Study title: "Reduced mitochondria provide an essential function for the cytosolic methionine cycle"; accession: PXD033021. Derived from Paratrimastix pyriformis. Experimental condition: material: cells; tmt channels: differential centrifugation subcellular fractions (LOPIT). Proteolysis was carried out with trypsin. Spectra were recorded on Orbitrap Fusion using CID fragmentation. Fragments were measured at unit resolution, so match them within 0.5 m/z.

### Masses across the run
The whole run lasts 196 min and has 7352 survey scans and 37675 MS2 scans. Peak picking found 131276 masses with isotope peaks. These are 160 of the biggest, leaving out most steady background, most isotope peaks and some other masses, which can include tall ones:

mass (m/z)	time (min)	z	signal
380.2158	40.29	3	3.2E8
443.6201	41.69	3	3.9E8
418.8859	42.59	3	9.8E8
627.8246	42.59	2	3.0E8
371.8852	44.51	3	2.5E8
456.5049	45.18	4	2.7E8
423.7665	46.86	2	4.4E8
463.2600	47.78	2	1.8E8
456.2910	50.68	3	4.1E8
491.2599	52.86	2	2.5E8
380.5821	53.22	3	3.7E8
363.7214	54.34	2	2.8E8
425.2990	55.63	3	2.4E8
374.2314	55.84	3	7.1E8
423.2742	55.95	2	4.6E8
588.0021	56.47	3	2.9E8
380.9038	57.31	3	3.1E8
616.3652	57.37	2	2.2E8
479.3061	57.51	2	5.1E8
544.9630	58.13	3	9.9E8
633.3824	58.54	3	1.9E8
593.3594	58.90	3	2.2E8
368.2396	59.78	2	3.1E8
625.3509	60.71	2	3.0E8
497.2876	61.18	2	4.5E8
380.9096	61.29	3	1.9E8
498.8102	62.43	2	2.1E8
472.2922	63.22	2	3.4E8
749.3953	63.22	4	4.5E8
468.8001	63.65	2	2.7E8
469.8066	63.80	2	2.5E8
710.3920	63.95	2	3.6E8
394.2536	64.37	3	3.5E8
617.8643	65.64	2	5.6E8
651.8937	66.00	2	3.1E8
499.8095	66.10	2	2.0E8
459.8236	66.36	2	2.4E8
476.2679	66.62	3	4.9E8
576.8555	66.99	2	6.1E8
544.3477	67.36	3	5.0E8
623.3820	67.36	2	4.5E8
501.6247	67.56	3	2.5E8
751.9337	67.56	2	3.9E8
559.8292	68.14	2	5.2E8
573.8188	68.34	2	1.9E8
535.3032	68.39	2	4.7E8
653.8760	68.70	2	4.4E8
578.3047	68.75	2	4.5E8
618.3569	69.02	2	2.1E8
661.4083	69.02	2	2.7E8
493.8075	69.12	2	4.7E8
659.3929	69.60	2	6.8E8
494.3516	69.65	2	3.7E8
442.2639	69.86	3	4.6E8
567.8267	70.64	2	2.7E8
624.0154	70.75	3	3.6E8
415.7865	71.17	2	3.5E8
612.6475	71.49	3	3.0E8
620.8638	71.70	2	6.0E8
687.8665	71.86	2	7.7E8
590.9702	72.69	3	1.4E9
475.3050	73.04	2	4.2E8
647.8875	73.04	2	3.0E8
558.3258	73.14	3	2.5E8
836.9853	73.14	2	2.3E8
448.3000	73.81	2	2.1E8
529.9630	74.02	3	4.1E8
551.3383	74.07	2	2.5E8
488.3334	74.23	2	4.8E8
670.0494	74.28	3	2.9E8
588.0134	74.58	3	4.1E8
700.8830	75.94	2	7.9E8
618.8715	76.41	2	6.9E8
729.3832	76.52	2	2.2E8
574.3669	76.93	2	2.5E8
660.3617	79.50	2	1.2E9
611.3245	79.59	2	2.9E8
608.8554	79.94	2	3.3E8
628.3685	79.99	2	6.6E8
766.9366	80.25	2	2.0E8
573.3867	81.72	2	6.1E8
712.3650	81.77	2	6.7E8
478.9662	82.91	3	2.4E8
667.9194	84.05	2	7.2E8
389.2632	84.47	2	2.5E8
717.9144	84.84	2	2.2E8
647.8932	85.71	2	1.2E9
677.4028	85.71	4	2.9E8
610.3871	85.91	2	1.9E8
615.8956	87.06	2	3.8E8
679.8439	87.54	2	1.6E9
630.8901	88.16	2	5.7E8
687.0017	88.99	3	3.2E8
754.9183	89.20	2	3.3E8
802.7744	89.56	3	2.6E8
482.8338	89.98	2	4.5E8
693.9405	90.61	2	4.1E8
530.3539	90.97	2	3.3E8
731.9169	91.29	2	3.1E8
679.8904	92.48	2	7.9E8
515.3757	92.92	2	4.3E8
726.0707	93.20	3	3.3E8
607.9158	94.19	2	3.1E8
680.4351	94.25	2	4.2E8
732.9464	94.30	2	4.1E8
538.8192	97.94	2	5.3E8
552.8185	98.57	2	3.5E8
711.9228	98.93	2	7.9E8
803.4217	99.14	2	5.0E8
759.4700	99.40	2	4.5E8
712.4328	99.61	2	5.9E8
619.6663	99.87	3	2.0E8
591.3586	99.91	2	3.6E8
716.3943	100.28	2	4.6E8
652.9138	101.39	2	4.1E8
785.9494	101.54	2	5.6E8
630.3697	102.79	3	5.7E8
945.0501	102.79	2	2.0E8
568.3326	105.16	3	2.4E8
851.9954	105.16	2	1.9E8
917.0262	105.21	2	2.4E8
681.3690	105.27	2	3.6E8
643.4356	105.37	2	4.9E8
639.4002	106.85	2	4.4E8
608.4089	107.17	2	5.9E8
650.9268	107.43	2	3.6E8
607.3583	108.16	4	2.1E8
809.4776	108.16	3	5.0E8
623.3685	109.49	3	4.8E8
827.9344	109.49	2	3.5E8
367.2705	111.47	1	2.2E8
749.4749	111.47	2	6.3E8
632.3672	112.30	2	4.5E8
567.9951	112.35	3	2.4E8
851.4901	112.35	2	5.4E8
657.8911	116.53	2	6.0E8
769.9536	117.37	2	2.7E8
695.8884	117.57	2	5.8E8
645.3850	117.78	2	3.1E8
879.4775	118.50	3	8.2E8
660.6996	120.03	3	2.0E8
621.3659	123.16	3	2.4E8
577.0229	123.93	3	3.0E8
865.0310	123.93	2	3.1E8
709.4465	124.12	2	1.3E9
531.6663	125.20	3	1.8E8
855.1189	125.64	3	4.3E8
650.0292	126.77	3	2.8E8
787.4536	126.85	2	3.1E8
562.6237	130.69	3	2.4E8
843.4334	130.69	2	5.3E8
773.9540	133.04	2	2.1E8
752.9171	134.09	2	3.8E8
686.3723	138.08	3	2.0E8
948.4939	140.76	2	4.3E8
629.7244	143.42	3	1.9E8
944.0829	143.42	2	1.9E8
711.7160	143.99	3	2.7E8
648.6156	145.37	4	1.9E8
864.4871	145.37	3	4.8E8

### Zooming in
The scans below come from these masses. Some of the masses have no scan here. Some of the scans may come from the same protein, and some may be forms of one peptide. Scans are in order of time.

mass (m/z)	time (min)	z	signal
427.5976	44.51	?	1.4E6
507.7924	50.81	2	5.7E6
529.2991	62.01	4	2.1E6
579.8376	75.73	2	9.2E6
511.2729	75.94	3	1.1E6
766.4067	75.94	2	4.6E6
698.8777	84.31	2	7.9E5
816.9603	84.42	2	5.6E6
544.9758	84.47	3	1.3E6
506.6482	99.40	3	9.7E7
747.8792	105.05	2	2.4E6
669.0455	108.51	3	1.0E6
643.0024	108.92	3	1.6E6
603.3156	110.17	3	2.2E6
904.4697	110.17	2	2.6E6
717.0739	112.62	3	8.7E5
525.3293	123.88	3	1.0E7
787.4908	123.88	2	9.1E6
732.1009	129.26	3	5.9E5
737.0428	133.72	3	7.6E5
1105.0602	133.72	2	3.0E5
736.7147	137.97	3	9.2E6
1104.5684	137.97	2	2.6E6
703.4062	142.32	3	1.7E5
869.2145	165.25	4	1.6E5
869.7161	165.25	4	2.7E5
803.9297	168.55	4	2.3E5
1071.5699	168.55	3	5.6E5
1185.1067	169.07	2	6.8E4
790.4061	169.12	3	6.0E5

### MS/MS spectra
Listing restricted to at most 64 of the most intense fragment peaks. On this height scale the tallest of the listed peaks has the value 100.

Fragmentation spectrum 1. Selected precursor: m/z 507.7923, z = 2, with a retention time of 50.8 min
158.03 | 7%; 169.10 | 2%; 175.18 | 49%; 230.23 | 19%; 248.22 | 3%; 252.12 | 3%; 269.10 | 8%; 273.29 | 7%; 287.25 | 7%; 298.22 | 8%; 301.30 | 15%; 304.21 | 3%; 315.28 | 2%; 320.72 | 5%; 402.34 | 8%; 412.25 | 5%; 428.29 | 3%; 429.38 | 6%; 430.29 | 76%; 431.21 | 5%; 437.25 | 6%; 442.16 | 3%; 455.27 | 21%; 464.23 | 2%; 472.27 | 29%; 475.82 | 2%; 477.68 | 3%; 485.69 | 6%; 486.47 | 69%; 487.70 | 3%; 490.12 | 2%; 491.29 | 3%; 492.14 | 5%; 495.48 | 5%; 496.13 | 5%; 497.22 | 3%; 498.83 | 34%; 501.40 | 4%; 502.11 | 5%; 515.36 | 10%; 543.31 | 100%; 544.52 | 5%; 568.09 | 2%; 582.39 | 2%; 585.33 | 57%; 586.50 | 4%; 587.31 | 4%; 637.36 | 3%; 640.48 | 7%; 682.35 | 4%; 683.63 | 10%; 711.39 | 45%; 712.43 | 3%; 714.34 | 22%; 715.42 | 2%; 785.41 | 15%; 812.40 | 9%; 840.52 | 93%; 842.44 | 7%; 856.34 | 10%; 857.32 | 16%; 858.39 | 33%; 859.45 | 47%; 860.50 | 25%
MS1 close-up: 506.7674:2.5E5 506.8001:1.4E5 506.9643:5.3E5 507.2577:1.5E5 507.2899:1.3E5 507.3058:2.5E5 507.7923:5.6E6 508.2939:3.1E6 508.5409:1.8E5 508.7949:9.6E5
Peak annotations: 175.18: y1 +R, 304.21: y2 +E, 472.27: y4 +PA, 585.33: y5 +I, 714.34: y6 +E, 301.30: b1 +(tmt)-A, 430.29: b2 +E, 543.31: b3 +I, 640.48: b4 +P, 711.39: b5 +A, 840.52: b6 +E, 287.25: y2-NH3, 455.27: y4-NH3, 412.25: b2-H2O, 273.29: a1, 402.34: a2, 515.36: a3, 812.40: a6, 498.83: precursor-H2O++, 431.21: b2 13C, 586.50: y5 13C, 712.43: b5 13C, 715.42: y6 13C
Peptide call: (tmt)-AEIPAER (high)

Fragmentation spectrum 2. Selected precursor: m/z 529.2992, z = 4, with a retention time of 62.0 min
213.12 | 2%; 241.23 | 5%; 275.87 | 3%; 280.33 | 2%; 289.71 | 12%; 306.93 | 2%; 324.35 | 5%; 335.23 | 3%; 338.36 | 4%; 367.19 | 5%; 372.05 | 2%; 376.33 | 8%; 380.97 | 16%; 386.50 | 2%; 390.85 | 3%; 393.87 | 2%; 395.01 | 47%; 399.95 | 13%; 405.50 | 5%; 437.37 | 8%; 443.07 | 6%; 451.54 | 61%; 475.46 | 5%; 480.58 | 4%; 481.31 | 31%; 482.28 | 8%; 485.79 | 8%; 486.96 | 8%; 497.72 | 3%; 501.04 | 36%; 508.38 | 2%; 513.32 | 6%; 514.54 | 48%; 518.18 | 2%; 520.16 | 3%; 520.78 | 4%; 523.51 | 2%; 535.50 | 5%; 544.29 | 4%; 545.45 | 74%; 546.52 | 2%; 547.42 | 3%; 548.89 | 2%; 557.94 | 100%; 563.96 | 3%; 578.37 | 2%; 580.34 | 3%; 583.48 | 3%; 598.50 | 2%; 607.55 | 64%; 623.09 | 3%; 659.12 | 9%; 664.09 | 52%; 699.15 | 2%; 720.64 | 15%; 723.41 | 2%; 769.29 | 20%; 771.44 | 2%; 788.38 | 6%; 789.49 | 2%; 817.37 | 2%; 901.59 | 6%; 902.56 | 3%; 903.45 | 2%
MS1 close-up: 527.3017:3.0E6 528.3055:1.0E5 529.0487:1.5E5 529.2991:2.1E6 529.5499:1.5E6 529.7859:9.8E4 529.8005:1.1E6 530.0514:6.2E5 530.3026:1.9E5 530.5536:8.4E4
Peak annotations: 376.33: y1 +K(tmt), 475.46: y2 +V, 399.95: y5++ +EGH, 514.54: y8++ +GGD, 557.94: y9++ +S, 607.55: y10++ +V, 664.09: y11++ +L, 720.64: y12++ +I, 769.29: y13++ +P, 545.45: y14+++ +P, 367.19: b1 +(tmt)-H, 481.31: b2 +N, 578.37: b3 +P, 289.71: b3++, 788.38: b5 +PI, 395.01: b5++, 901.59: b6 +L, 451.54: b6++, 501.04: b7++ +V, 659.12: b11++, 723.41: b12++ +E, 437.37: y11-H2O+++ or y11-NH3+++, 482.28: b2 13C, 789.49: b5 13C, 902.56: b6 13C
Peptide call: (tmt)-HNPPILVSGGDEGHVK(tmt) (high)

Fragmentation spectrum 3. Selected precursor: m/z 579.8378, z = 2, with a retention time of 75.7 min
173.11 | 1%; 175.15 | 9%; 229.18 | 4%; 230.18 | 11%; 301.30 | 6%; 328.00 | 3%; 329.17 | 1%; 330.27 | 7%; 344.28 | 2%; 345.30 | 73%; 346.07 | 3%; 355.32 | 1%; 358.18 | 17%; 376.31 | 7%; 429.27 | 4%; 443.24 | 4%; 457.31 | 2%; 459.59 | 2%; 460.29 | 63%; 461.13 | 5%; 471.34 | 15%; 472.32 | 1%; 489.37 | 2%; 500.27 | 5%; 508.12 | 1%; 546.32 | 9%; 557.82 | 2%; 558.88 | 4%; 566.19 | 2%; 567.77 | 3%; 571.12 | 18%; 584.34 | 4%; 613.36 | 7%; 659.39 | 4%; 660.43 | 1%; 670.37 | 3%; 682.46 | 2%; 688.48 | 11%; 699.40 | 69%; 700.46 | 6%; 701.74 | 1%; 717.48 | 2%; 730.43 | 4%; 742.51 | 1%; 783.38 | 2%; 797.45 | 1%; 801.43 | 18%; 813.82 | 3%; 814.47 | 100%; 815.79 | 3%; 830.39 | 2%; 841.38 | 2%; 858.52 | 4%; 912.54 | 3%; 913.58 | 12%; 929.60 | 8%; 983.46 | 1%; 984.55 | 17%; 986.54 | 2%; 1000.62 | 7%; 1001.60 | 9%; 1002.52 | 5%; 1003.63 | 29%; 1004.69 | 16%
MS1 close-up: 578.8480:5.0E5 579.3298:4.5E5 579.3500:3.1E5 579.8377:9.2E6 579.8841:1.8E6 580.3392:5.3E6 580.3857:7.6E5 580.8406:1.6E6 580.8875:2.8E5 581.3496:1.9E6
Peak annotations: 175.15: y1 +R, 345.30: y3 +VA, 460.29: y4 +D, 688.48: y6 +ID, 801.43: y7 +I, 358.18: b1 +(tmt)-Q, 471.34: b2 +I, 584.34: b3 +I, 699.40: b4 +D, 814.47: b5 +D, 913.58: b6 +V, 984.55: b7 +A, 229.18: y2-NH3, 670.37: y6-H2O, 783.38: y7-H2O, 330.27: a1, 571.12: precursor-H2O++, 461.13: y4 13C, 472.32: b2 13C, 700.46: b4 13C
Peptide call: (tmt)-QIIDDVAR (high)

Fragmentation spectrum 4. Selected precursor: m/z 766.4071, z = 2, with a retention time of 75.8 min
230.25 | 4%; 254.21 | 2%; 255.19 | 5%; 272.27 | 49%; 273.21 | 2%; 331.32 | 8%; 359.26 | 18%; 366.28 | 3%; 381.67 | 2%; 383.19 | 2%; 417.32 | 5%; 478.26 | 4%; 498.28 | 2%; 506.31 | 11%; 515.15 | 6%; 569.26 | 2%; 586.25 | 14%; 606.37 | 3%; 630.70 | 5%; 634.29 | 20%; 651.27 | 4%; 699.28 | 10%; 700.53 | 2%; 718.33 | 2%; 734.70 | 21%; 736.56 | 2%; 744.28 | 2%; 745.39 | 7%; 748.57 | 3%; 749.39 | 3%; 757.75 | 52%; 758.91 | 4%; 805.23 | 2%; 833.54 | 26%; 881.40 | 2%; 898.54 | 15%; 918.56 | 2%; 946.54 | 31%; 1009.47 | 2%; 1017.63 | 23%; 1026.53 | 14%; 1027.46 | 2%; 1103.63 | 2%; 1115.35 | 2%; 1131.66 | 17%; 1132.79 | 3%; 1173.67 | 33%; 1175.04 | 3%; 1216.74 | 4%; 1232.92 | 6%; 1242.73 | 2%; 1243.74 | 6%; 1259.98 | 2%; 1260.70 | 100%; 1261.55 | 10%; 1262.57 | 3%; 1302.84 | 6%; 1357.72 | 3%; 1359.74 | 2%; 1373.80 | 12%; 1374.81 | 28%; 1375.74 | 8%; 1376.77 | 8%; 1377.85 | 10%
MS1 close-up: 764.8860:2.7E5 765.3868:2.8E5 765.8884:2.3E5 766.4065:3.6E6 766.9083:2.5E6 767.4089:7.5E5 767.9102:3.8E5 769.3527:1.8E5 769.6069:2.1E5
Peak annotations: 272.27: y2 +PR, 586.25: y5 +ANE, 699.28: y6 +L, 898.54: y8 +QA, 1026.53: y9 +Q, 1173.67: y10 +F, 359.26: b1 +(tmt)-E, 506.31: b2 +F, 634.29: b3 +Q, 833.54: b5 +QA, 946.54: b6 +L, 1017.63: b7 +A, 1131.66: b8 +N, 1260.70: b9 +E, 1357.72: b10 +P, 254.21: y2-H2O, 255.19: y2-NH3, 383.19: y3-H2O, 498.28: y4-NH3, 569.26: y5-NH3, 1009.47: y9-NH3, 745.39: b4-NH3, 1242.73: b9-H2O, 1243.74: b9-NH3, 331.32: a1, 478.26: a2, 606.37: a3, 918.56: a6, 1103.63: a8, 757.75: precursor-H2O++, 1027.46: y9 13C, 1132.79: b8 13C, 1261.55: b9 13C
Peptide call: (tmt)-EFQQALANEPR (high)

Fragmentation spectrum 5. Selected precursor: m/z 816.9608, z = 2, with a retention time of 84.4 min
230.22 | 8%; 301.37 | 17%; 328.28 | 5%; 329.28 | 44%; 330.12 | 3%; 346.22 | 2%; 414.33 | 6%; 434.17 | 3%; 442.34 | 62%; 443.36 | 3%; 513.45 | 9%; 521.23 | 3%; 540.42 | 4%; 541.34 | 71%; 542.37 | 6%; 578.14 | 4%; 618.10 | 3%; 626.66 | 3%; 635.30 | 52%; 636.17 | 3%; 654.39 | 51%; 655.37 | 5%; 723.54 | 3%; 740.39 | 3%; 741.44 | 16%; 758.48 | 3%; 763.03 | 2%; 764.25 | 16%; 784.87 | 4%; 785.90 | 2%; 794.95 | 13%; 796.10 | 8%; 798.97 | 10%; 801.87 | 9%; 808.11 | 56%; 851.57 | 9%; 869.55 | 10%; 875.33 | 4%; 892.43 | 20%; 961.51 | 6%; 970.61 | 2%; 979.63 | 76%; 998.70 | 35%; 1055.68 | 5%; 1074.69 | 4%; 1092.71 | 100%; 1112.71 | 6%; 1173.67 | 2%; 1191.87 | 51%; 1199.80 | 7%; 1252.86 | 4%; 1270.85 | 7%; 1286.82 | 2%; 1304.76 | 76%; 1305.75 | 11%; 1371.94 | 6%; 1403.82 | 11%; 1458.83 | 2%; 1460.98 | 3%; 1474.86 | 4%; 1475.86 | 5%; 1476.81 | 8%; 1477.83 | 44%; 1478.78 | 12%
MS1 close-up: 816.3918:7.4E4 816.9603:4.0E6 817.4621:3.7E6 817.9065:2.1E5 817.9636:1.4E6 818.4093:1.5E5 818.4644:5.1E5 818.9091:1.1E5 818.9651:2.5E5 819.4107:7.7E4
Peak annotations: 434.17: y4, 521.23: y5 +S, 578.14: y6 +G, 635.30: y7 +G, 764.25: y8 +E, 892.43: y9 +Q, 979.63: y10 +S, 1092.71: y11 +L, 1191.87: y12 +V, 1304.76: y13 +L, 329.28: b1 +(tmt)-V, 442.34: b2 +L, 541.34: b3 +V, 654.39: b4 +L, 741.44: b5 +S, 869.55: b6 +Q, 998.70: b7 +E, 1055.68: b8 +G, 1112.71: b9 +G, 1199.80: b10 +S, 1270.85: b11 +A, 1371.94: b12 +T, 1458.83: b13 +S, 346.22: y3-NH3, 875.33: y9-NH3, 961.51: y10-H2O, 1173.67: y12-H2O, 1286.82: y13-H2O, 723.54: b5-H2O, 851.57: b6-H2O, 1252.86: b11-H2O, 301.37: a1, 414.33: a2, 513.45: a3, 626.66: a4, 970.61: a7, 808.11: precursor-H2O++, 443.36: b2 13C, 542.37: b3 13C, 636.17: y7 13C, 655.37: b4 13C, 1305.75: y13 13C
Peptide call: (tmt)-VLVLSQEGGSATSR (high)

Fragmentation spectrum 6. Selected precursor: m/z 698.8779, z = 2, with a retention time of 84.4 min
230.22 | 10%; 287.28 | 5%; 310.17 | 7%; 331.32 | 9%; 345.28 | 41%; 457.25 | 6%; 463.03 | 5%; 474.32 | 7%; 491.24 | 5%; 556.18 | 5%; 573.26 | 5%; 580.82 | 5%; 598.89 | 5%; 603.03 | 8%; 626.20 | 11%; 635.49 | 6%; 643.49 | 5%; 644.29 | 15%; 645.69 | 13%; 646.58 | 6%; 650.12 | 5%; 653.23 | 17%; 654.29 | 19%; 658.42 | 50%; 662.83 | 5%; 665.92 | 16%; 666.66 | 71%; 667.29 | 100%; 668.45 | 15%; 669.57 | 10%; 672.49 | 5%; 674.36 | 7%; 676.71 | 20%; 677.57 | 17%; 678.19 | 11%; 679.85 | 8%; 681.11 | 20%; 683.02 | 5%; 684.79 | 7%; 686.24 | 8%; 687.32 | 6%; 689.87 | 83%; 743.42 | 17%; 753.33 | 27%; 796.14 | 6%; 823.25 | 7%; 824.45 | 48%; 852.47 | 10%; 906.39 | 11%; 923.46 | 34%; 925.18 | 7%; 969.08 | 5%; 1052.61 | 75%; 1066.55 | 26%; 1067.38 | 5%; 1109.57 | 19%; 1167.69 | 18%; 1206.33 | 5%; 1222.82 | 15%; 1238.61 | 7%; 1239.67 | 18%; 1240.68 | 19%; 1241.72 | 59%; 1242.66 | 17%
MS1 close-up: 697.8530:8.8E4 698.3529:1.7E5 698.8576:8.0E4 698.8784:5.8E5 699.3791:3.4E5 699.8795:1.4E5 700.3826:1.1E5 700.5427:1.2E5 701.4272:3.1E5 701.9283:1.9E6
Peak annotations: 345.28: y3 +GLR, 474.32: y4 +E, 573.26: y5 +V, 287.28: y5++, 644.29: y6 +A, 743.42: y7 +V, 906.39: y8 +Y, 1066.55: y9 +C(cam), 331.32: b1 +(tmt)-T, 491.24: b2 +C(cam), 654.29: b3 +Y, 753.33: b4 +V, 824.45: b5 +A, 923.46: b6 +V, 1052.61: b7 +E, 1109.57: b8 +G, 457.25: y4-NH3, 626.20: a3, 689.87: precursor-H2O++, 1067.38: y9 13C
Peptide call: (tmt)-TC(cam)YVAVEGLR (high)

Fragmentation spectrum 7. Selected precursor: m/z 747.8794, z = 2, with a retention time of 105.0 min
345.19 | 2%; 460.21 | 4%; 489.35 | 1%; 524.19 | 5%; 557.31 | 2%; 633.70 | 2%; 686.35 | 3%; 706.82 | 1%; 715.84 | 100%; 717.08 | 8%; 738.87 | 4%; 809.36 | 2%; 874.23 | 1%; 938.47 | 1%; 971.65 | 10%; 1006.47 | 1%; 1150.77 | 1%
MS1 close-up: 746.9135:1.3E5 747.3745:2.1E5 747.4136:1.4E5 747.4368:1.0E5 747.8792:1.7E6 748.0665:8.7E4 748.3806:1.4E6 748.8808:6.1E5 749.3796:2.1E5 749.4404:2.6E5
Peak annotations: 524.19: y4, 345.19: b1 +(tmt)-D, 557.31: b3 +LV, 686.35: b4 +E, 971.65: b7 +GLD, 738.87: precursor-H2O++
Peptide call: (tmt)-DLVEGLDMAM(ox)R (low) or (tmt)-DLVEGLDM(ox)AMR (low)

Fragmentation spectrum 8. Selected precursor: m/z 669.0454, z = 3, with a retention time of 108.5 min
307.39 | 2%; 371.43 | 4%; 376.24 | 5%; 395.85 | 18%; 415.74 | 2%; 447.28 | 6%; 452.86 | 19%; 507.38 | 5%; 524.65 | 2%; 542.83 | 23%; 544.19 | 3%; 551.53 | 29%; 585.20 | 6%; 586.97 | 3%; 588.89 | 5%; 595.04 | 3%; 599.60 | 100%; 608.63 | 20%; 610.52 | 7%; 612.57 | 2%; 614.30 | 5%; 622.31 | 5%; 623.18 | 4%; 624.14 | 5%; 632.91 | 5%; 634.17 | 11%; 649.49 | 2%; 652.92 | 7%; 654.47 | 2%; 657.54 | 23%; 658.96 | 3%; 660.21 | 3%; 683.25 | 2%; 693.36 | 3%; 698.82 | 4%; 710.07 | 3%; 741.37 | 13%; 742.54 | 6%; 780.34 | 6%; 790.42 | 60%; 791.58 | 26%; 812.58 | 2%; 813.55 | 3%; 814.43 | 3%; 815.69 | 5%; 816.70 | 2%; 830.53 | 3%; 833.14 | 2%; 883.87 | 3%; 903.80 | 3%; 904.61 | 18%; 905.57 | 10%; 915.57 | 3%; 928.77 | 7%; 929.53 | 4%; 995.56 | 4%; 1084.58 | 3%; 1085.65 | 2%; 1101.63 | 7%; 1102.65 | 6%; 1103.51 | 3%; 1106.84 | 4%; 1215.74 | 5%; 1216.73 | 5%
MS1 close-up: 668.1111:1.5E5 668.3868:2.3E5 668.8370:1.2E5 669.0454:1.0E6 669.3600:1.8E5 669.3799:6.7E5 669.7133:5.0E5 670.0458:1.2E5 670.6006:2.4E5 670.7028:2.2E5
Peak annotations: 376.24: y1 +K(tmt), 507.38: y2 +M, 622.31: y3 +D, 693.36: y4 +A, 790.42: y5 +P, 395.85: y5++, 1101.63: y8 +PTL, 551.53: y8++, 632.91: y9++ +Y, 741.37: b5, 904.61: b6 +Y, 1215.74: b9 +PTL, 608.63: b9++, 599.60: b9-H2O++, 742.54: b5 13C, 791.58: y5 13C, 905.57: b6 13C
Peptide call: (tmt)-IAAQQYPTLPADMK(tmt) (high)

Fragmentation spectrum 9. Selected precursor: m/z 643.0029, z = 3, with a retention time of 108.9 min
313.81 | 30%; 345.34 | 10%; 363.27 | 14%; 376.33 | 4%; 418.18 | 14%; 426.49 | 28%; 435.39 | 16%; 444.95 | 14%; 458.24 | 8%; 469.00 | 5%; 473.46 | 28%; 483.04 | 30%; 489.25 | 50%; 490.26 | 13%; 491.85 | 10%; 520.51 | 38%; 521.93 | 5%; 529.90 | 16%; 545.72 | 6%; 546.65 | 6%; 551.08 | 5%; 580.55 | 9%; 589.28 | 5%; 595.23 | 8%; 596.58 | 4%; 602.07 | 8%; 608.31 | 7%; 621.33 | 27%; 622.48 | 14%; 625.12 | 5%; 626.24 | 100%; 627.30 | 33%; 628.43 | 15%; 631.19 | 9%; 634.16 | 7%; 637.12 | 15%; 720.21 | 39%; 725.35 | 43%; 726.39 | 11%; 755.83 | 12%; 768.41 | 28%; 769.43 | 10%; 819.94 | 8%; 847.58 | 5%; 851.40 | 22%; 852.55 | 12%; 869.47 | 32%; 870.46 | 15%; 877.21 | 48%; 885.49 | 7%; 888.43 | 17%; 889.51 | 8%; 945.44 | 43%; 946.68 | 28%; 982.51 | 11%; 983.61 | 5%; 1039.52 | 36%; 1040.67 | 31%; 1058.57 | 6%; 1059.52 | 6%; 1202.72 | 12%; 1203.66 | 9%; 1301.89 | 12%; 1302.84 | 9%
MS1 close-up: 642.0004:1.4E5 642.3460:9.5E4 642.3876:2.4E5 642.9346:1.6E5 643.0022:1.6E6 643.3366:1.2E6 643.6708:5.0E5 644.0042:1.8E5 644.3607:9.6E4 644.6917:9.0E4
Peak annotations: 418.18: y3 +QDR, 489.25: y4 +A, 626.24: y5 +H, 313.81: y5++, 725.35: y6 +V, 363.27: y6++, 888.43: y7 +Y, 444.95: y7++, 945.44: y8 +G, 473.46: y8++, 1058.57: y9 +L, 529.90: y9++, 580.55: y10++ +T, 458.24: b2 +(tmt)-DL, 621.33: b3 +Y, 768.41: b4 +F, 869.47: b5 +T, 435.39: b5++, 982.51: b6 +L, 491.85: b6++, 1039.52: b7 +G, 520.51: b7++, 1202.72: b8 +Y, 602.07: b8++, 720.21: b10++ +VH, 755.83: b11++ +A, 877.21: b13++ +QD, 608.31: y5-H2O, 851.40: b5-H2O, 637.12: precursor-H2O+++, 490.26: y4 13C, 622.48: b3 13C, 627.30: y5 13C, 726.39: y6 13C, 769.43: b4 13C, 852.55: b5-H2O 13C, 870.46: b5 13C, 889.51: y7 13C, 983.61: b6 13C, 1203.66: b8 13C
Peptide call: (tmt)-DLYFTLGYVHAQDR (high)

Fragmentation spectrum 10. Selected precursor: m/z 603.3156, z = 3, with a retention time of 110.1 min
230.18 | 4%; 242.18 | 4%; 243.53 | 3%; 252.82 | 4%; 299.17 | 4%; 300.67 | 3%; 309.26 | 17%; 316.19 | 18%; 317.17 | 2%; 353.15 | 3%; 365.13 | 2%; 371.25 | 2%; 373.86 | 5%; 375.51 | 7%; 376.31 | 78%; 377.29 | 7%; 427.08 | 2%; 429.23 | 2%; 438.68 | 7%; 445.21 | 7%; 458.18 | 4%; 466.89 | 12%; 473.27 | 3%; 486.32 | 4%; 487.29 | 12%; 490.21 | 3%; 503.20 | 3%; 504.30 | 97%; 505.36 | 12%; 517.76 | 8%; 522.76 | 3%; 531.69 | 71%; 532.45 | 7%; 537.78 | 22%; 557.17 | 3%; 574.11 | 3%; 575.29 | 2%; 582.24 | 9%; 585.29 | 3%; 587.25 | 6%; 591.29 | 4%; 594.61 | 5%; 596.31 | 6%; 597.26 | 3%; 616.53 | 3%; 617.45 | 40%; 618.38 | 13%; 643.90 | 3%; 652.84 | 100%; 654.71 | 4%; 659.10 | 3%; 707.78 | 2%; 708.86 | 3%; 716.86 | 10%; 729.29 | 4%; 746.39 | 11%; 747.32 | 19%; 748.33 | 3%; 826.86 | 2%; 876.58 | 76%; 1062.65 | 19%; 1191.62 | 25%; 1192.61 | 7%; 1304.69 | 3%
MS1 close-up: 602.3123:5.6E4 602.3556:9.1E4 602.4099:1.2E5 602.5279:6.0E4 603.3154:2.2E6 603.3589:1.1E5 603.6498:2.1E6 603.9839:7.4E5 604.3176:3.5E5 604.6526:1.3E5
Peak annotations: 376.31: y1 +K(tmt), 504.30: y2 +Q, 252.82: y2++, 617.45: y3 +L, 309.26: y3++, 746.39: y4 +E, 466.89: y5++ +W, 487.29: b3 +(tmt)-ADA, 747.32: b5 +ME, 876.58: b6 +E, 1062.65: b7 +W, 1191.62: b8 +E, 652.84: b9++ +L, 716.86: b10++ +Q, 486.32: y2-H2O, 531.69: b7++ or y6++, 377.29: y1 13C, 505.36: y2 13C, 748.33: b5 13C, 1192.61: b8 13C
Peptide call: (tmt)-ADAMEEWELQK(tmt) (high)

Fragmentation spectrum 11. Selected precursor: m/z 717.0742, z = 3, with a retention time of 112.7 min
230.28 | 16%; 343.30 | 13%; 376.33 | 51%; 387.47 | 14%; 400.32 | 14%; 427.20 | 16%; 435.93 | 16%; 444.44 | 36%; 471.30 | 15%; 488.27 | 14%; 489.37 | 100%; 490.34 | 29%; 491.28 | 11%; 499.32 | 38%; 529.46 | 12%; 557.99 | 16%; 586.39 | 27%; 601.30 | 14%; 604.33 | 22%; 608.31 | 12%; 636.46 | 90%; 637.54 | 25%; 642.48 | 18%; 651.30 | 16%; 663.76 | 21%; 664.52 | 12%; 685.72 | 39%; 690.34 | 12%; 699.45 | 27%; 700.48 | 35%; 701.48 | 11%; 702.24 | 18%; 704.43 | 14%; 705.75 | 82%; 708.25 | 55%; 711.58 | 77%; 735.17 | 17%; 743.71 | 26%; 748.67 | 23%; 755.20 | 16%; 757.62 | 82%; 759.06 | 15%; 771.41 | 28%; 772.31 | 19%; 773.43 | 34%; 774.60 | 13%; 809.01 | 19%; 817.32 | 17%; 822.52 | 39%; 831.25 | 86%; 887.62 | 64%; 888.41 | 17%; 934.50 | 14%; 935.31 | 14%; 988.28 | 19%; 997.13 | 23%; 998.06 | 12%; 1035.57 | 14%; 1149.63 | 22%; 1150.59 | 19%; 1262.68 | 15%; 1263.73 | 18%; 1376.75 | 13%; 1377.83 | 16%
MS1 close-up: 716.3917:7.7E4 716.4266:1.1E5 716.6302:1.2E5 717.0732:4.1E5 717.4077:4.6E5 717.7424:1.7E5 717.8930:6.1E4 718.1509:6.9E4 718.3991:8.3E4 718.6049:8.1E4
Peak annotations: 376.33: y1 +K(tmt), 489.37: y2 +I, 636.46: y3 +F, 773.43: y4 +H, 387.47: y4++, 444.44: y5++ +N, 529.46: y7++ +GI, 557.99: y8++ +G, 608.31: y9++ +T, 690.34: y10++ +Y, 488.27: b2 +(tmt)-EE, 601.30: b3 +L, 700.48: b4 +V, 771.41: b5 +A, 934.50: b6 +Y, 1035.57: b7 +T, 1149.63: b9 +GG, 1262.68: b10 +I, 1376.75: b11 +N, 757.62: b12++ +H, 831.25: b13++ +F, 471.30: y2-H2O or b2-NH3, 887.62: y5 or b14++, 490.34: y2 13C, 637.54: y3 13C, 701.48: b4 13C, 774.60: y4 13C, 1150.59: b9 13C
Peptide call: (tmt)-EELVAYTGGINHFIK(tmt) (high)

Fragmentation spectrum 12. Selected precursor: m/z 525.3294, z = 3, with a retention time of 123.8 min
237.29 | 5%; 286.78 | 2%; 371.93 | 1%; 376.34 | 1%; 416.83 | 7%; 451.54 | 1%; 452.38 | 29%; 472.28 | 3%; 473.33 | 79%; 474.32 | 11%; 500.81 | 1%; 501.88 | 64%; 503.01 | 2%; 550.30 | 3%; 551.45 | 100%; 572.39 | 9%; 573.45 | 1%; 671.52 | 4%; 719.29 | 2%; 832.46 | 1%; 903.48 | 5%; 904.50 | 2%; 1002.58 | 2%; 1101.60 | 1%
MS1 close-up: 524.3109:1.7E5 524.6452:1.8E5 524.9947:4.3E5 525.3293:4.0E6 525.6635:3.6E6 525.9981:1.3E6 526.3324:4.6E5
Peak annotations: 376.34: y1 +K(tmt), 473.33: y2 +P, 237.29: y2++, 572.39: y3 +V, 286.78: y3++, 671.52: y4 +V, 719.29: b5, 832.46: b6 +L, 416.83: b6++, 903.48: b7 +A, 452.38: b7++, 1002.58: b8 +V, 501.88: b8++, 1101.60: b9 +V, 551.45: b9++, 474.32: y2 13C, 573.45: y3 13C, 904.50: b7 13C
Peptide call: (tmt)-AFAEALAVVPK(tmt) (high)

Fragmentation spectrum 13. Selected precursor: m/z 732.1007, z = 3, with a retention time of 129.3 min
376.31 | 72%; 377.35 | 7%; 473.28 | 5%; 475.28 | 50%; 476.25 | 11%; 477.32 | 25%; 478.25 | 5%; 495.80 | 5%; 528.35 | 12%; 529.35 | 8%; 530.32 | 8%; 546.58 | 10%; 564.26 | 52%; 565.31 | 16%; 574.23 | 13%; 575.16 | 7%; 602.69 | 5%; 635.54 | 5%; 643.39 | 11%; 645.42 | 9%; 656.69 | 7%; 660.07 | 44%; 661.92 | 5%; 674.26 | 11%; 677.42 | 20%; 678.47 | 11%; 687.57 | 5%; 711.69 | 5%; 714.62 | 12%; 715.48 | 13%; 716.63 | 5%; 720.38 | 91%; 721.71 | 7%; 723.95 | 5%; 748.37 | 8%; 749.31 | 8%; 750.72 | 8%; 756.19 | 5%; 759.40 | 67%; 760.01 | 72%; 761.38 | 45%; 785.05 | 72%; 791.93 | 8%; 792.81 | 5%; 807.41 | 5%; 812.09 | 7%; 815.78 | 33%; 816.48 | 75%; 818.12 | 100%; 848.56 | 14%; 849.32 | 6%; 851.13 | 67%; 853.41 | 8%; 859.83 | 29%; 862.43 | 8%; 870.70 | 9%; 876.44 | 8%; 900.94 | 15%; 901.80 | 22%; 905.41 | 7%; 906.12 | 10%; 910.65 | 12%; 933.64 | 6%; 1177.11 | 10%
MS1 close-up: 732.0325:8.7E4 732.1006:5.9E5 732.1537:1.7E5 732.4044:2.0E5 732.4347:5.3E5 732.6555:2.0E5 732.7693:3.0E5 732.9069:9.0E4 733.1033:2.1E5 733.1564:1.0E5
Peak annotations: 376.31: y1 +K(tmt), 477.32: y2 +T, 564.26: y3 +S, 677.42: y4 +I, 748.37: y5 +A, 876.44: y6 +Q, 862.43: b6, 546.58: b8++ +QT, 660.07: b10++ +NL, 723.95: b11++ +Q, 815.78: b13++ +AI, 859.83: b14++ +S, 759.40: b12++ or y12++, 377.35: y1 13C, 478.25: y2 13C, 565.31: y3 13C
Peptide call: (tmt)-AYLTLAQTNLQAISTK(tmt) (high)

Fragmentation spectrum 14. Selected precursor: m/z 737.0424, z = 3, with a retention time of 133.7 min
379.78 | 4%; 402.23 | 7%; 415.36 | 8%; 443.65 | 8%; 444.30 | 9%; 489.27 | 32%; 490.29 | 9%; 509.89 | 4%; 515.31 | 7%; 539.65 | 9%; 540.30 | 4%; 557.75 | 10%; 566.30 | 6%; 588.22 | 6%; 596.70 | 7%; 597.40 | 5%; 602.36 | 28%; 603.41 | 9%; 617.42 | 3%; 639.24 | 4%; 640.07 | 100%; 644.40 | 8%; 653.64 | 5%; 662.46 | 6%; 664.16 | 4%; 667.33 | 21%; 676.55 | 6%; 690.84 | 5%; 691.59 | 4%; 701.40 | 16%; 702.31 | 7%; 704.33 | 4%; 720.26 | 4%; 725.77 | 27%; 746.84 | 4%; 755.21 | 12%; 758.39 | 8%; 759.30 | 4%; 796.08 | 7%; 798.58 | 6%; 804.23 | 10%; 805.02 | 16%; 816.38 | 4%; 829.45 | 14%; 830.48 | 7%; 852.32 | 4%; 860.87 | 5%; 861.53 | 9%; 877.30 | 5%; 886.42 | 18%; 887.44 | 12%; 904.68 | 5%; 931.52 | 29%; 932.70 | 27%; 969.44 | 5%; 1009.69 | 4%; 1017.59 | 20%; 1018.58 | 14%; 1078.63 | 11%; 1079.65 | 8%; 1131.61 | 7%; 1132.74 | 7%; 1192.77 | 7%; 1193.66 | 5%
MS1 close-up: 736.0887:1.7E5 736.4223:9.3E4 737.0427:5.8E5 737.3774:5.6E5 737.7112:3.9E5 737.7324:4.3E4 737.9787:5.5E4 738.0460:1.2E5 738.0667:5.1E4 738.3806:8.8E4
Peak annotations: 402.23: y3 +NLR, 489.27: y4 +S, 602.36: y5 +L, 701.40: y6 +V, 816.38: y7 +D, 931.52: y8 +N(deam), 1078.63: y9 +F, 539.65: y9++, 596.70: y10++ +N, 662.46: y11++ +M, 690.84: y12++ +G, 444.30: b2 +(tmt)-TL, 515.31: b3 +A, 644.40: b4 +E, 758.39: b5 +N, 829.45: b6 +A, 886.42: b7 +G, 1017.59: b8 +M, 1131.61: b9 +N, 566.30: b9++, 640.07: b10++ +F, 755.21: b12++ +N(deam)D, 804.23: b13++ +V, 860.87: b14++ +L, 557.75: b9-H2O++ or b9-NH3++, 490.29: y4 13C, 603.41: y5 13C, 702.31: y6 13C, 759.30: b5 13C, 830.48: b6 13C, 887.44: b7 13C, 1018.58: b8 13C, 1079.65: y9 13C
Peptide call: (tmt)-TLAENAGMNFN(deam)DVLSNLR (high)

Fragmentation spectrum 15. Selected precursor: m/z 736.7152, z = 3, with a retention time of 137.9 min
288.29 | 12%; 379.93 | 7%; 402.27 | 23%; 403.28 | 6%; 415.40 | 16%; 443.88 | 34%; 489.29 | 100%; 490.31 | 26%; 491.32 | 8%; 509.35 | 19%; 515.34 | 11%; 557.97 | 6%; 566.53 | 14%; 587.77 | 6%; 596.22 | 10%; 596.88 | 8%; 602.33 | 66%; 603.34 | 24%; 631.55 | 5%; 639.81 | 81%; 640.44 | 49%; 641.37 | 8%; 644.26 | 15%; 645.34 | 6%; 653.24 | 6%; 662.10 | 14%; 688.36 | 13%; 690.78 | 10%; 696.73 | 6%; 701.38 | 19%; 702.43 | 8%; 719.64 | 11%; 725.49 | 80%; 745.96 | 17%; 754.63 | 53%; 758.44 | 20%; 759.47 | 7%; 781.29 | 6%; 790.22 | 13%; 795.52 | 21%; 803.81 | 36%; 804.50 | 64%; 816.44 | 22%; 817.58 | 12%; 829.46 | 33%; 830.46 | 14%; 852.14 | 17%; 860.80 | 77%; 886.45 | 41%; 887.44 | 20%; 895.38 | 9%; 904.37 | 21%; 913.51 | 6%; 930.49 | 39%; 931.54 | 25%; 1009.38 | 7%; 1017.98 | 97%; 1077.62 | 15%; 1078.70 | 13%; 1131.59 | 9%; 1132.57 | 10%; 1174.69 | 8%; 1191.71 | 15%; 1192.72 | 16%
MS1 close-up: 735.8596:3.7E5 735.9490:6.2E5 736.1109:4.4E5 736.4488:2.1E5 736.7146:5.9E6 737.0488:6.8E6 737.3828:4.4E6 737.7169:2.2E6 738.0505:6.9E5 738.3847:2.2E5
Compared with scan 14, this peptide measures about 0.98 Da lighter. The peaks in common include that scan's y3, y4, y5, y6, y7, y10++, y11++ and y12++.
Peak annotations: 288.29: y2 +LR, 402.27: y3 +N, 489.29: y4 +S, 602.33: y5 +L, 701.38: y6 +V, 816.44: y7 +D, 930.49: y8 +N, 1077.62: y9 +F, 1191.71: y10 +N, 596.22: y10++, 662.10: y11++ +M, 690.78: y12++ +G, 515.34: b3 +(tmt)-TLA, 644.26: b4 +E, 758.44: b5 +N, 829.46: b6 +A, 415.40: b6++, 886.45: b7 +G, 443.88: b7++, 1131.59: b9 +MN, 566.53: b9++, 639.81: b10++ +F, 696.73: b11++ +N, 754.63: b12++ +D, 803.81: b13++ +V, 860.80: b14++ +L, 1017.98: b17++ +SNL, 913.51: y8-NH3, 403.28: y3 13C, 490.31: y4 13C, 603.34: y5 13C, 645.34: b4 13C, 702.43: y6 13C, 759.47: b5 13C, 817.58: y7 13C, 830.46: b6 13C, 887.44: b7 13C, 931.54: y8 13C
Peptide call: (tmt)-TLAENAGMNFNDVLSNLR (high)

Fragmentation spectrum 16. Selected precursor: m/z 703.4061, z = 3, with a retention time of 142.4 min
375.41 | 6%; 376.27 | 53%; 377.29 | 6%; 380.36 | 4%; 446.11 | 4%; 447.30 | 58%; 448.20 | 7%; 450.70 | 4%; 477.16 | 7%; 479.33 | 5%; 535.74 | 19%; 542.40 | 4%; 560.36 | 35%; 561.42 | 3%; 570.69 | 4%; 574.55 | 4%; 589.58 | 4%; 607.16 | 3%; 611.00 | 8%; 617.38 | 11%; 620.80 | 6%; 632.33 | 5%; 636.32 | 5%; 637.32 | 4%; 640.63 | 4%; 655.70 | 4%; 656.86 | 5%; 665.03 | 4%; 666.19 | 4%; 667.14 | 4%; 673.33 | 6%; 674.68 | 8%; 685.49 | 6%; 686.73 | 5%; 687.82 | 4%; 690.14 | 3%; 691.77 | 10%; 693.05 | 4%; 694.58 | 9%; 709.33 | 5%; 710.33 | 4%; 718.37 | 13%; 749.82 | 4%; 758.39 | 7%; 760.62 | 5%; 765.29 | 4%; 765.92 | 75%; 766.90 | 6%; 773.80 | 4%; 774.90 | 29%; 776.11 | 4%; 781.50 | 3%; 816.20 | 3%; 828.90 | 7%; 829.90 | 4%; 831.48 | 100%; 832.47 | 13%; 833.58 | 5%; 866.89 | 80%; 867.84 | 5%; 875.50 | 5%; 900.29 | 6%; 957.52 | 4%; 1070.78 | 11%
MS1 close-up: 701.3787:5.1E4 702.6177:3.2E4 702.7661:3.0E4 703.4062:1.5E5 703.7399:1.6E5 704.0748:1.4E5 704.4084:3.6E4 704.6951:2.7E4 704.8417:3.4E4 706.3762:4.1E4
Peak annotations: 376.27: y1 +K(tmt), 447.30: y2 +A, 560.36: y3 +L, 875.50: y6 +DSL, 758.39: b6, 957.52: b9 +AAG, 1070.78: b10 +I, 535.74: b10++, 617.38: b11++ +Y, 674.68: b12++ +D, 718.37: b13++ +S, 774.90: b14++ +L, 831.48: b15++ +L, 866.89: b16++ +A, 542.40: y3-H2O, 765.92: b14-H2O++, 377.29: y1 13C, 448.20: y2 13C, 561.42: y3 13C
Peptide call: (tmt)-TIGDAAAAGIYDSLLAK(tmt) (high)

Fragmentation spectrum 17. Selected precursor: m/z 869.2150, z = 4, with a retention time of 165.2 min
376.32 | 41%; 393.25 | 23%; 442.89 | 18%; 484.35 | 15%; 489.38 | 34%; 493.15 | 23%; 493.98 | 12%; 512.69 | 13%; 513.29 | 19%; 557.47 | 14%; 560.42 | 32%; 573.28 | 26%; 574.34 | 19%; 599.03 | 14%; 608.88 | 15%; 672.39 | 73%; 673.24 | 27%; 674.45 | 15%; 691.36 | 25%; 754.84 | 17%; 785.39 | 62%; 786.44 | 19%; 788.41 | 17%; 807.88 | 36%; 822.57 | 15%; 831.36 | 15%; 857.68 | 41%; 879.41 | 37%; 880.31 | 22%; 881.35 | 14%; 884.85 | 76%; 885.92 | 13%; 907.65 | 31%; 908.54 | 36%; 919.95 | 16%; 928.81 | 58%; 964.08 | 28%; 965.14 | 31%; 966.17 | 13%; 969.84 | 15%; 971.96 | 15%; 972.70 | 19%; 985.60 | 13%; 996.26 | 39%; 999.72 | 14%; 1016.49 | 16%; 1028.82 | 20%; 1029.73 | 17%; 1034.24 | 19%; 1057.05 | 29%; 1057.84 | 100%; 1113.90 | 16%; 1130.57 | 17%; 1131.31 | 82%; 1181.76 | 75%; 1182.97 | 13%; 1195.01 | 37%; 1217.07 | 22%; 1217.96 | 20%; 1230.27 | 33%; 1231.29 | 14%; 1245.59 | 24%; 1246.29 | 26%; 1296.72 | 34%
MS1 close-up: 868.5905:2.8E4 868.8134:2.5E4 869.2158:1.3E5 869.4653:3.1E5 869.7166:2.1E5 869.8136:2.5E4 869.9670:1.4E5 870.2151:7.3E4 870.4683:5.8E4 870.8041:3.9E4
Peak annotations: 376.32: y1 +K(tmt), 489.38: y2 +I, 560.42: y3 +A, 691.36: y4 +M, 822.57: y5 +M, 879.41: y6 +G, 1016.49: y7 +H, 608.88: y9++ +EA, 907.65: y14++, 964.08: y15++ +I, 1028.82: y16++ +E, 1057.05: y17++ +G, 1130.57: y18++ +F, 573.28: b4, 672.39: b5 +V, 785.39: b6 +I, 985.60: b8 +VT, 999.72: b18++, 884.85: b24+++, 928.81: b25+++ +M, 857.68: b16-H2O++, 673.24: b5 13C, 786.44: b6 13C, 880.31: y6 13C
Peptide call: (tmt)-TGANVIVTGATFGEIAEHFIEAHGMMAIK(tmt) (high)

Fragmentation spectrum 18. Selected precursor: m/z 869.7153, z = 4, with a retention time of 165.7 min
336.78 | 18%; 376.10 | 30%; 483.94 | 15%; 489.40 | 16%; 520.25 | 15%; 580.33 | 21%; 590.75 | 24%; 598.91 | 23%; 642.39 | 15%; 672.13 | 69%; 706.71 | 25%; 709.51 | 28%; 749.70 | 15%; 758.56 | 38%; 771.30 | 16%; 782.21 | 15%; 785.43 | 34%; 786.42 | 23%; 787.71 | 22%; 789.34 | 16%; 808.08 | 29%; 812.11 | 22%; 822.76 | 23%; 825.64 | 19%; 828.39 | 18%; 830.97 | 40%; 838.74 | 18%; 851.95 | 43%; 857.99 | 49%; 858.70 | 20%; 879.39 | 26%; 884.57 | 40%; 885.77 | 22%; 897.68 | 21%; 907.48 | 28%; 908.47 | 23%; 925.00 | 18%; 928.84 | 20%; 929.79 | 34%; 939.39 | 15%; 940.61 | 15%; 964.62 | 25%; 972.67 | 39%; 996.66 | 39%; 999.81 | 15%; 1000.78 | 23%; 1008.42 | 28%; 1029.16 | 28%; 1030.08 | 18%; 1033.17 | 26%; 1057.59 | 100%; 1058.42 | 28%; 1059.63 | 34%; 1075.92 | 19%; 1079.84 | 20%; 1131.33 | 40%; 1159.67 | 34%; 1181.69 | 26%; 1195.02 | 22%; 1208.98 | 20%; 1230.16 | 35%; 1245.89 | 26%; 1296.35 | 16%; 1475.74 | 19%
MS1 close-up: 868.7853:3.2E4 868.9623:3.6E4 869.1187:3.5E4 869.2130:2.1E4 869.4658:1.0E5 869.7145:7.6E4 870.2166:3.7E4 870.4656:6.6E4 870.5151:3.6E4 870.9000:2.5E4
Peak annotations: 376.10: y1 +K(tmt), 489.40: y2 +I, 879.39: y6, 907.48: y14++, 672.13: b5, 785.43: b6 +I, 884.57: b7 +V, 830.97: b15++, 999.81: b18++ or y26-H2O+++
Peptide call: (tmt)-TGANVIVTGATFGEIAEHFIEAHGMMAIK(tmt) as its M+2 isotope (fairly high)

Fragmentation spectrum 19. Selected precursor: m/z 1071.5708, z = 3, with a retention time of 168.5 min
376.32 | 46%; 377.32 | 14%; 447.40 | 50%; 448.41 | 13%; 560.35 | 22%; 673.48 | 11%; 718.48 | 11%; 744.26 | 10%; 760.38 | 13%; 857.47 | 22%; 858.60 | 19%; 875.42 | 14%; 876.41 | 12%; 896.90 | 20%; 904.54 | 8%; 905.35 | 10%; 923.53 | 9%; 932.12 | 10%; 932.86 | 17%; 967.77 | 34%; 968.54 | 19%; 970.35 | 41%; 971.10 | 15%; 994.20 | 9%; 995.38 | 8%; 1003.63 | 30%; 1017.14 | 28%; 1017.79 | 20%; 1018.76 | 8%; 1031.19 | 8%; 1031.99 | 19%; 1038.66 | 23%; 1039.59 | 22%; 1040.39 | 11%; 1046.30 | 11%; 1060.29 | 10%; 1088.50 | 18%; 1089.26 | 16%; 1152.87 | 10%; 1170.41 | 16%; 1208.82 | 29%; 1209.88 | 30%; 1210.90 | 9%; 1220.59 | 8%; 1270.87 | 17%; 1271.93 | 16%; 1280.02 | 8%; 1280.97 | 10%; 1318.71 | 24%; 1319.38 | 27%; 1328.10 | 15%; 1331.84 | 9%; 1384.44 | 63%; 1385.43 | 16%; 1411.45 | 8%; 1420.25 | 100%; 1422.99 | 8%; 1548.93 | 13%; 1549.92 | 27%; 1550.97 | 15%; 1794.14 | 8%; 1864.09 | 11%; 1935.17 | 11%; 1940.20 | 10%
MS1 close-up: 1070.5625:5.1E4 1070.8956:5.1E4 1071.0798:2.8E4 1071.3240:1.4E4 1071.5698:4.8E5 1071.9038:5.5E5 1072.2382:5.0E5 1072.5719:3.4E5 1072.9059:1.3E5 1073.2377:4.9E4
Against scan 16, the neutral mass is about 1104.49 Da heavier. Shared peaks include scan 16's y1, y2 and y6. Shifted by that mass, divided by the ion's charge: that scan's b13++ to 1270.87 (b23++ here).
Peak annotations: 376.32: y1 +K(tmt), 447.40: y2 +A, 673.48: y4 +LL, 760.38: y5 +S, 875.42: y6 +D, 1038.66: y7 +Y, 1208.82: y9 +GI, 1280.02: y10 +A, 857.47: b6, 1220.59: b9 +SM(ox)E, 1548.93: b12 +NTI, 896.90: b15++ +GDA, 932.12: b16++ +A, 967.77: b17++ +A, 1031.99: b19++ +AG, 1088.50: b20++ +I, 1270.87: b23++ +YDS, 994.20: b18-H2O++, 560.35: y3 or a3, 377.32: y1 13C, 448.41: y2 13C
Peptide call: (tmt)-ATWGVLSM(ox)ENTIGDAAAAGIYDSLLAK(tmt) (high)

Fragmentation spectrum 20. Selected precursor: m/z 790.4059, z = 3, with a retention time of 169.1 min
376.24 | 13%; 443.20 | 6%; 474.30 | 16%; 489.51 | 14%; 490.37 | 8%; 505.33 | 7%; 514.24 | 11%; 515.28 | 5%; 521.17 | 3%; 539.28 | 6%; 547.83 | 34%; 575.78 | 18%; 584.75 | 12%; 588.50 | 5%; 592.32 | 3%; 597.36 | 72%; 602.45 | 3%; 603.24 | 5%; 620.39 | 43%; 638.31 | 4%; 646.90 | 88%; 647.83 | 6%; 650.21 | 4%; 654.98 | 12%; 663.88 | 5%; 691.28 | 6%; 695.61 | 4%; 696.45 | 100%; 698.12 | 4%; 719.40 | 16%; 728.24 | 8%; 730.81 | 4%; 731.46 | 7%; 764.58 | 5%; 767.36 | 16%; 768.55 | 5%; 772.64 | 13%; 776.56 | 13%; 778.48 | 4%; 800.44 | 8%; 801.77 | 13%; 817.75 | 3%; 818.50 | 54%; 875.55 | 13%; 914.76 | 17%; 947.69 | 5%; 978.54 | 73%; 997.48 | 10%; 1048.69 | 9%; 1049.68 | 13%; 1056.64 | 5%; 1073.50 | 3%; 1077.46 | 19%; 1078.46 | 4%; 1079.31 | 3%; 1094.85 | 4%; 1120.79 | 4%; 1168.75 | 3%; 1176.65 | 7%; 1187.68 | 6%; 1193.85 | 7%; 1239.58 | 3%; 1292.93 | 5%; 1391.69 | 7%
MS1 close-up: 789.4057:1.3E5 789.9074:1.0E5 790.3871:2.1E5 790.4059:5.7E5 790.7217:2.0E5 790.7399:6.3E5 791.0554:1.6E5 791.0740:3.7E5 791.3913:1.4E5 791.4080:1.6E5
Peak annotations: 818.50: y7, 978.54: y8 +C(cam), 1077.46: y9 +V, 539.28: y9++, 1176.65: y10 +V, 947.69: b7, 1094.85: b8 +F, 1193.85: b9 +V, 597.36: b9++, 1292.93: b10 +V, 646.90: b10++, 696.45: b11++ +V, 772.64: a6, 776.56: b12++ or y13-H2O++, 800.44: y7-H2O or b6, 1078.46: y9 13C
Peptide call: (tmt)-AALPAFFFVVVC(cam)PAC(cam)DAER (high)

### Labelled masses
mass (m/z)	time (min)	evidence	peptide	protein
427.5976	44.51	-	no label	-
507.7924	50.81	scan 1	(tmt)-AEIPAER	Adaptor protein complex 4 (AP-4) (A0ABQ8UJF9)
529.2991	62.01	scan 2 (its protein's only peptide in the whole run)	(tmt)-HNPPILVSGGDEGHVK(tmt)	Pre-mRNA-splicing factor cwf17 (A0ABQ8UST0) (rests on one peptide)
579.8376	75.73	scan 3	(tmt)-QIIDDVAR	CCT-theta (A0ABQ8UNA1)
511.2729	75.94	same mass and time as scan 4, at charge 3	(tmt)-EFQQALANEPR	Transmembrane protein (A0ABQ8UPB5)
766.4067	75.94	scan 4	(tmt)-EFQQALANEPR	Transmembrane protein (A0ABQ8UPB5)
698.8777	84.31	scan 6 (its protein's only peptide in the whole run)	(tmt)-TC(cam)YVAVEGLR	Actin (A0ABQ8UHA1) (rests on one peptide)
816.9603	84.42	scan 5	(tmt)-VLVLSQEGGSATSR	CCT-theta (A0ABQ8UNA1)
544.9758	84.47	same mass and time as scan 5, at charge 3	(tmt)-VLVLSQEGGSATSR	CCT-theta (A0ABQ8UNA1)
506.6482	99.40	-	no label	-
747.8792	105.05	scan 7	(tmt)-DLVEGLDMAM(ox)R (site uncertain)	CCT-theta (A0ABQ8UNA1)
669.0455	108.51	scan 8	(tmt)-IAAQQYPTLPADMK(tmt)	Penicillin acylase 2 (A0ABQ8UCX8)
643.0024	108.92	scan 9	(tmt)-DLYFTLGYVHAQDR	Penicillin acylase 2 (A0ABQ8UCX8)
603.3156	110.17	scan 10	(tmt)-ADAMEEWELQK(tmt)	Transmembrane protein (A0ABQ8UPB5)
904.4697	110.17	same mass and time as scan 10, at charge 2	(tmt)-ADAMEEWELQK(tmt)	Transmembrane protein (A0ABQ8UPB5)
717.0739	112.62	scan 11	(tmt)-EELVAYTGGINHFIK(tmt)	Penicillin acylase 2 (A0ABQ8UCX8)
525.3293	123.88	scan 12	(tmt)-AFAEALAVVPK(tmt)	CCT-theta (A0ABQ8UNA1)
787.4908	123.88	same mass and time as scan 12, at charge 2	(tmt)-AFAEALAVVPK(tmt)	CCT-theta (A0ABQ8UNA1)
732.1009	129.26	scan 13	(tmt)-AYLTLAQTNLQAISTK(tmt)	Adaptor protein complex 4 (AP-4) (A0ABQ8UJF9)
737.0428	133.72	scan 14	(tmt)-TLAENAGMNFN(deam)DVLSNLR	CCT-theta (A0ABQ8UNA1)
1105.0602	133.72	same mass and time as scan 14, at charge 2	(tmt)-TLAENAGMNFN(deam)DVLSNLR	CCT-theta (A0ABQ8UNA1)
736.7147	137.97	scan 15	(tmt)-TLAENAGMNFNDVLSNLR	CCT-theta (A0ABQ8UNA1)
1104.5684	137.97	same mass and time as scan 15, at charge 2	(tmt)-TLAENAGMNFNDVLSNLR	CCT-theta (A0ABQ8UNA1)
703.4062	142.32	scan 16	(tmt)-TIGDAAAAGIYDSLLAK(tmt)	CCT-theta (A0ABQ8UNA1)
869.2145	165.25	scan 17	(tmt)-TGANVIVTGATFGEIAEHFIEAHGMMAIK(tmt)	CCT-theta (A0ABQ8UNA1)
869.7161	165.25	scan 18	(tmt)-TGANVIVTGATFGEIAEHFIEAHGMMAIK(tmt) as its M+2 isotope	CCT-theta (A0ABQ8UNA1)
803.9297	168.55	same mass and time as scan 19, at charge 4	(tmt)-ATWGVLSM(ox)ENTIGDAAAAGIYDSLLAK(tmt)	CCT-theta (A0ABQ8UNA1)
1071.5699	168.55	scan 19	(tmt)-ATWGVLSM(ox)ENTIGDAAAAGIYDSLLAK(tmt)	CCT-theta (A0ABQ8UNA1)
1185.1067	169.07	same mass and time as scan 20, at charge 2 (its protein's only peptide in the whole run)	(tmt)-AALPAFFFVVVC(cam)PAC(cam)DAER	Thioredoxin domain-containing protein (A0ABQ8UJS3) (rests on one peptide)
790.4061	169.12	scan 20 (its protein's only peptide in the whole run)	(tmt)-AALPAFFFVVVC(cam)PAC(cam)DAER	Thioredoxin domain-containing protein (A0ABQ8UJS3) (rests on one peptide)

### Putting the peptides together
- Scans 1 and 13: 2 peptides of Adaptor protein complex 4 (AP-4) (PAPYR_5907, A0ABQ8UJF9). These scans cover residues 166-181 and 1115-1121 of its 1212 residues.
- Scans 3, 5, 7, 12, 14, 15, 16, 17, 18 and 19: 8 peptides of CCT-theta (PAPYR_2880, A0ABQ8UNA1). These scans cover residues 115-125, 267-303, 349-362, 431-459 and 467-493 of its 535 residues.
- Scans 4 and 10: 2 peptides of Transmembrane protein (PAPYR_2455, A0ABQ8UPB5). These scans cover residues 114-124 and 159-169 of its 352 residues.
- Scans 8, 9 and 11: 3 peptides of Penicillin acylase 2 (PAPYR_10525, A0ABQ8UCX8). These scans cover residues 53-66 and 104-132 of its 1042 residues.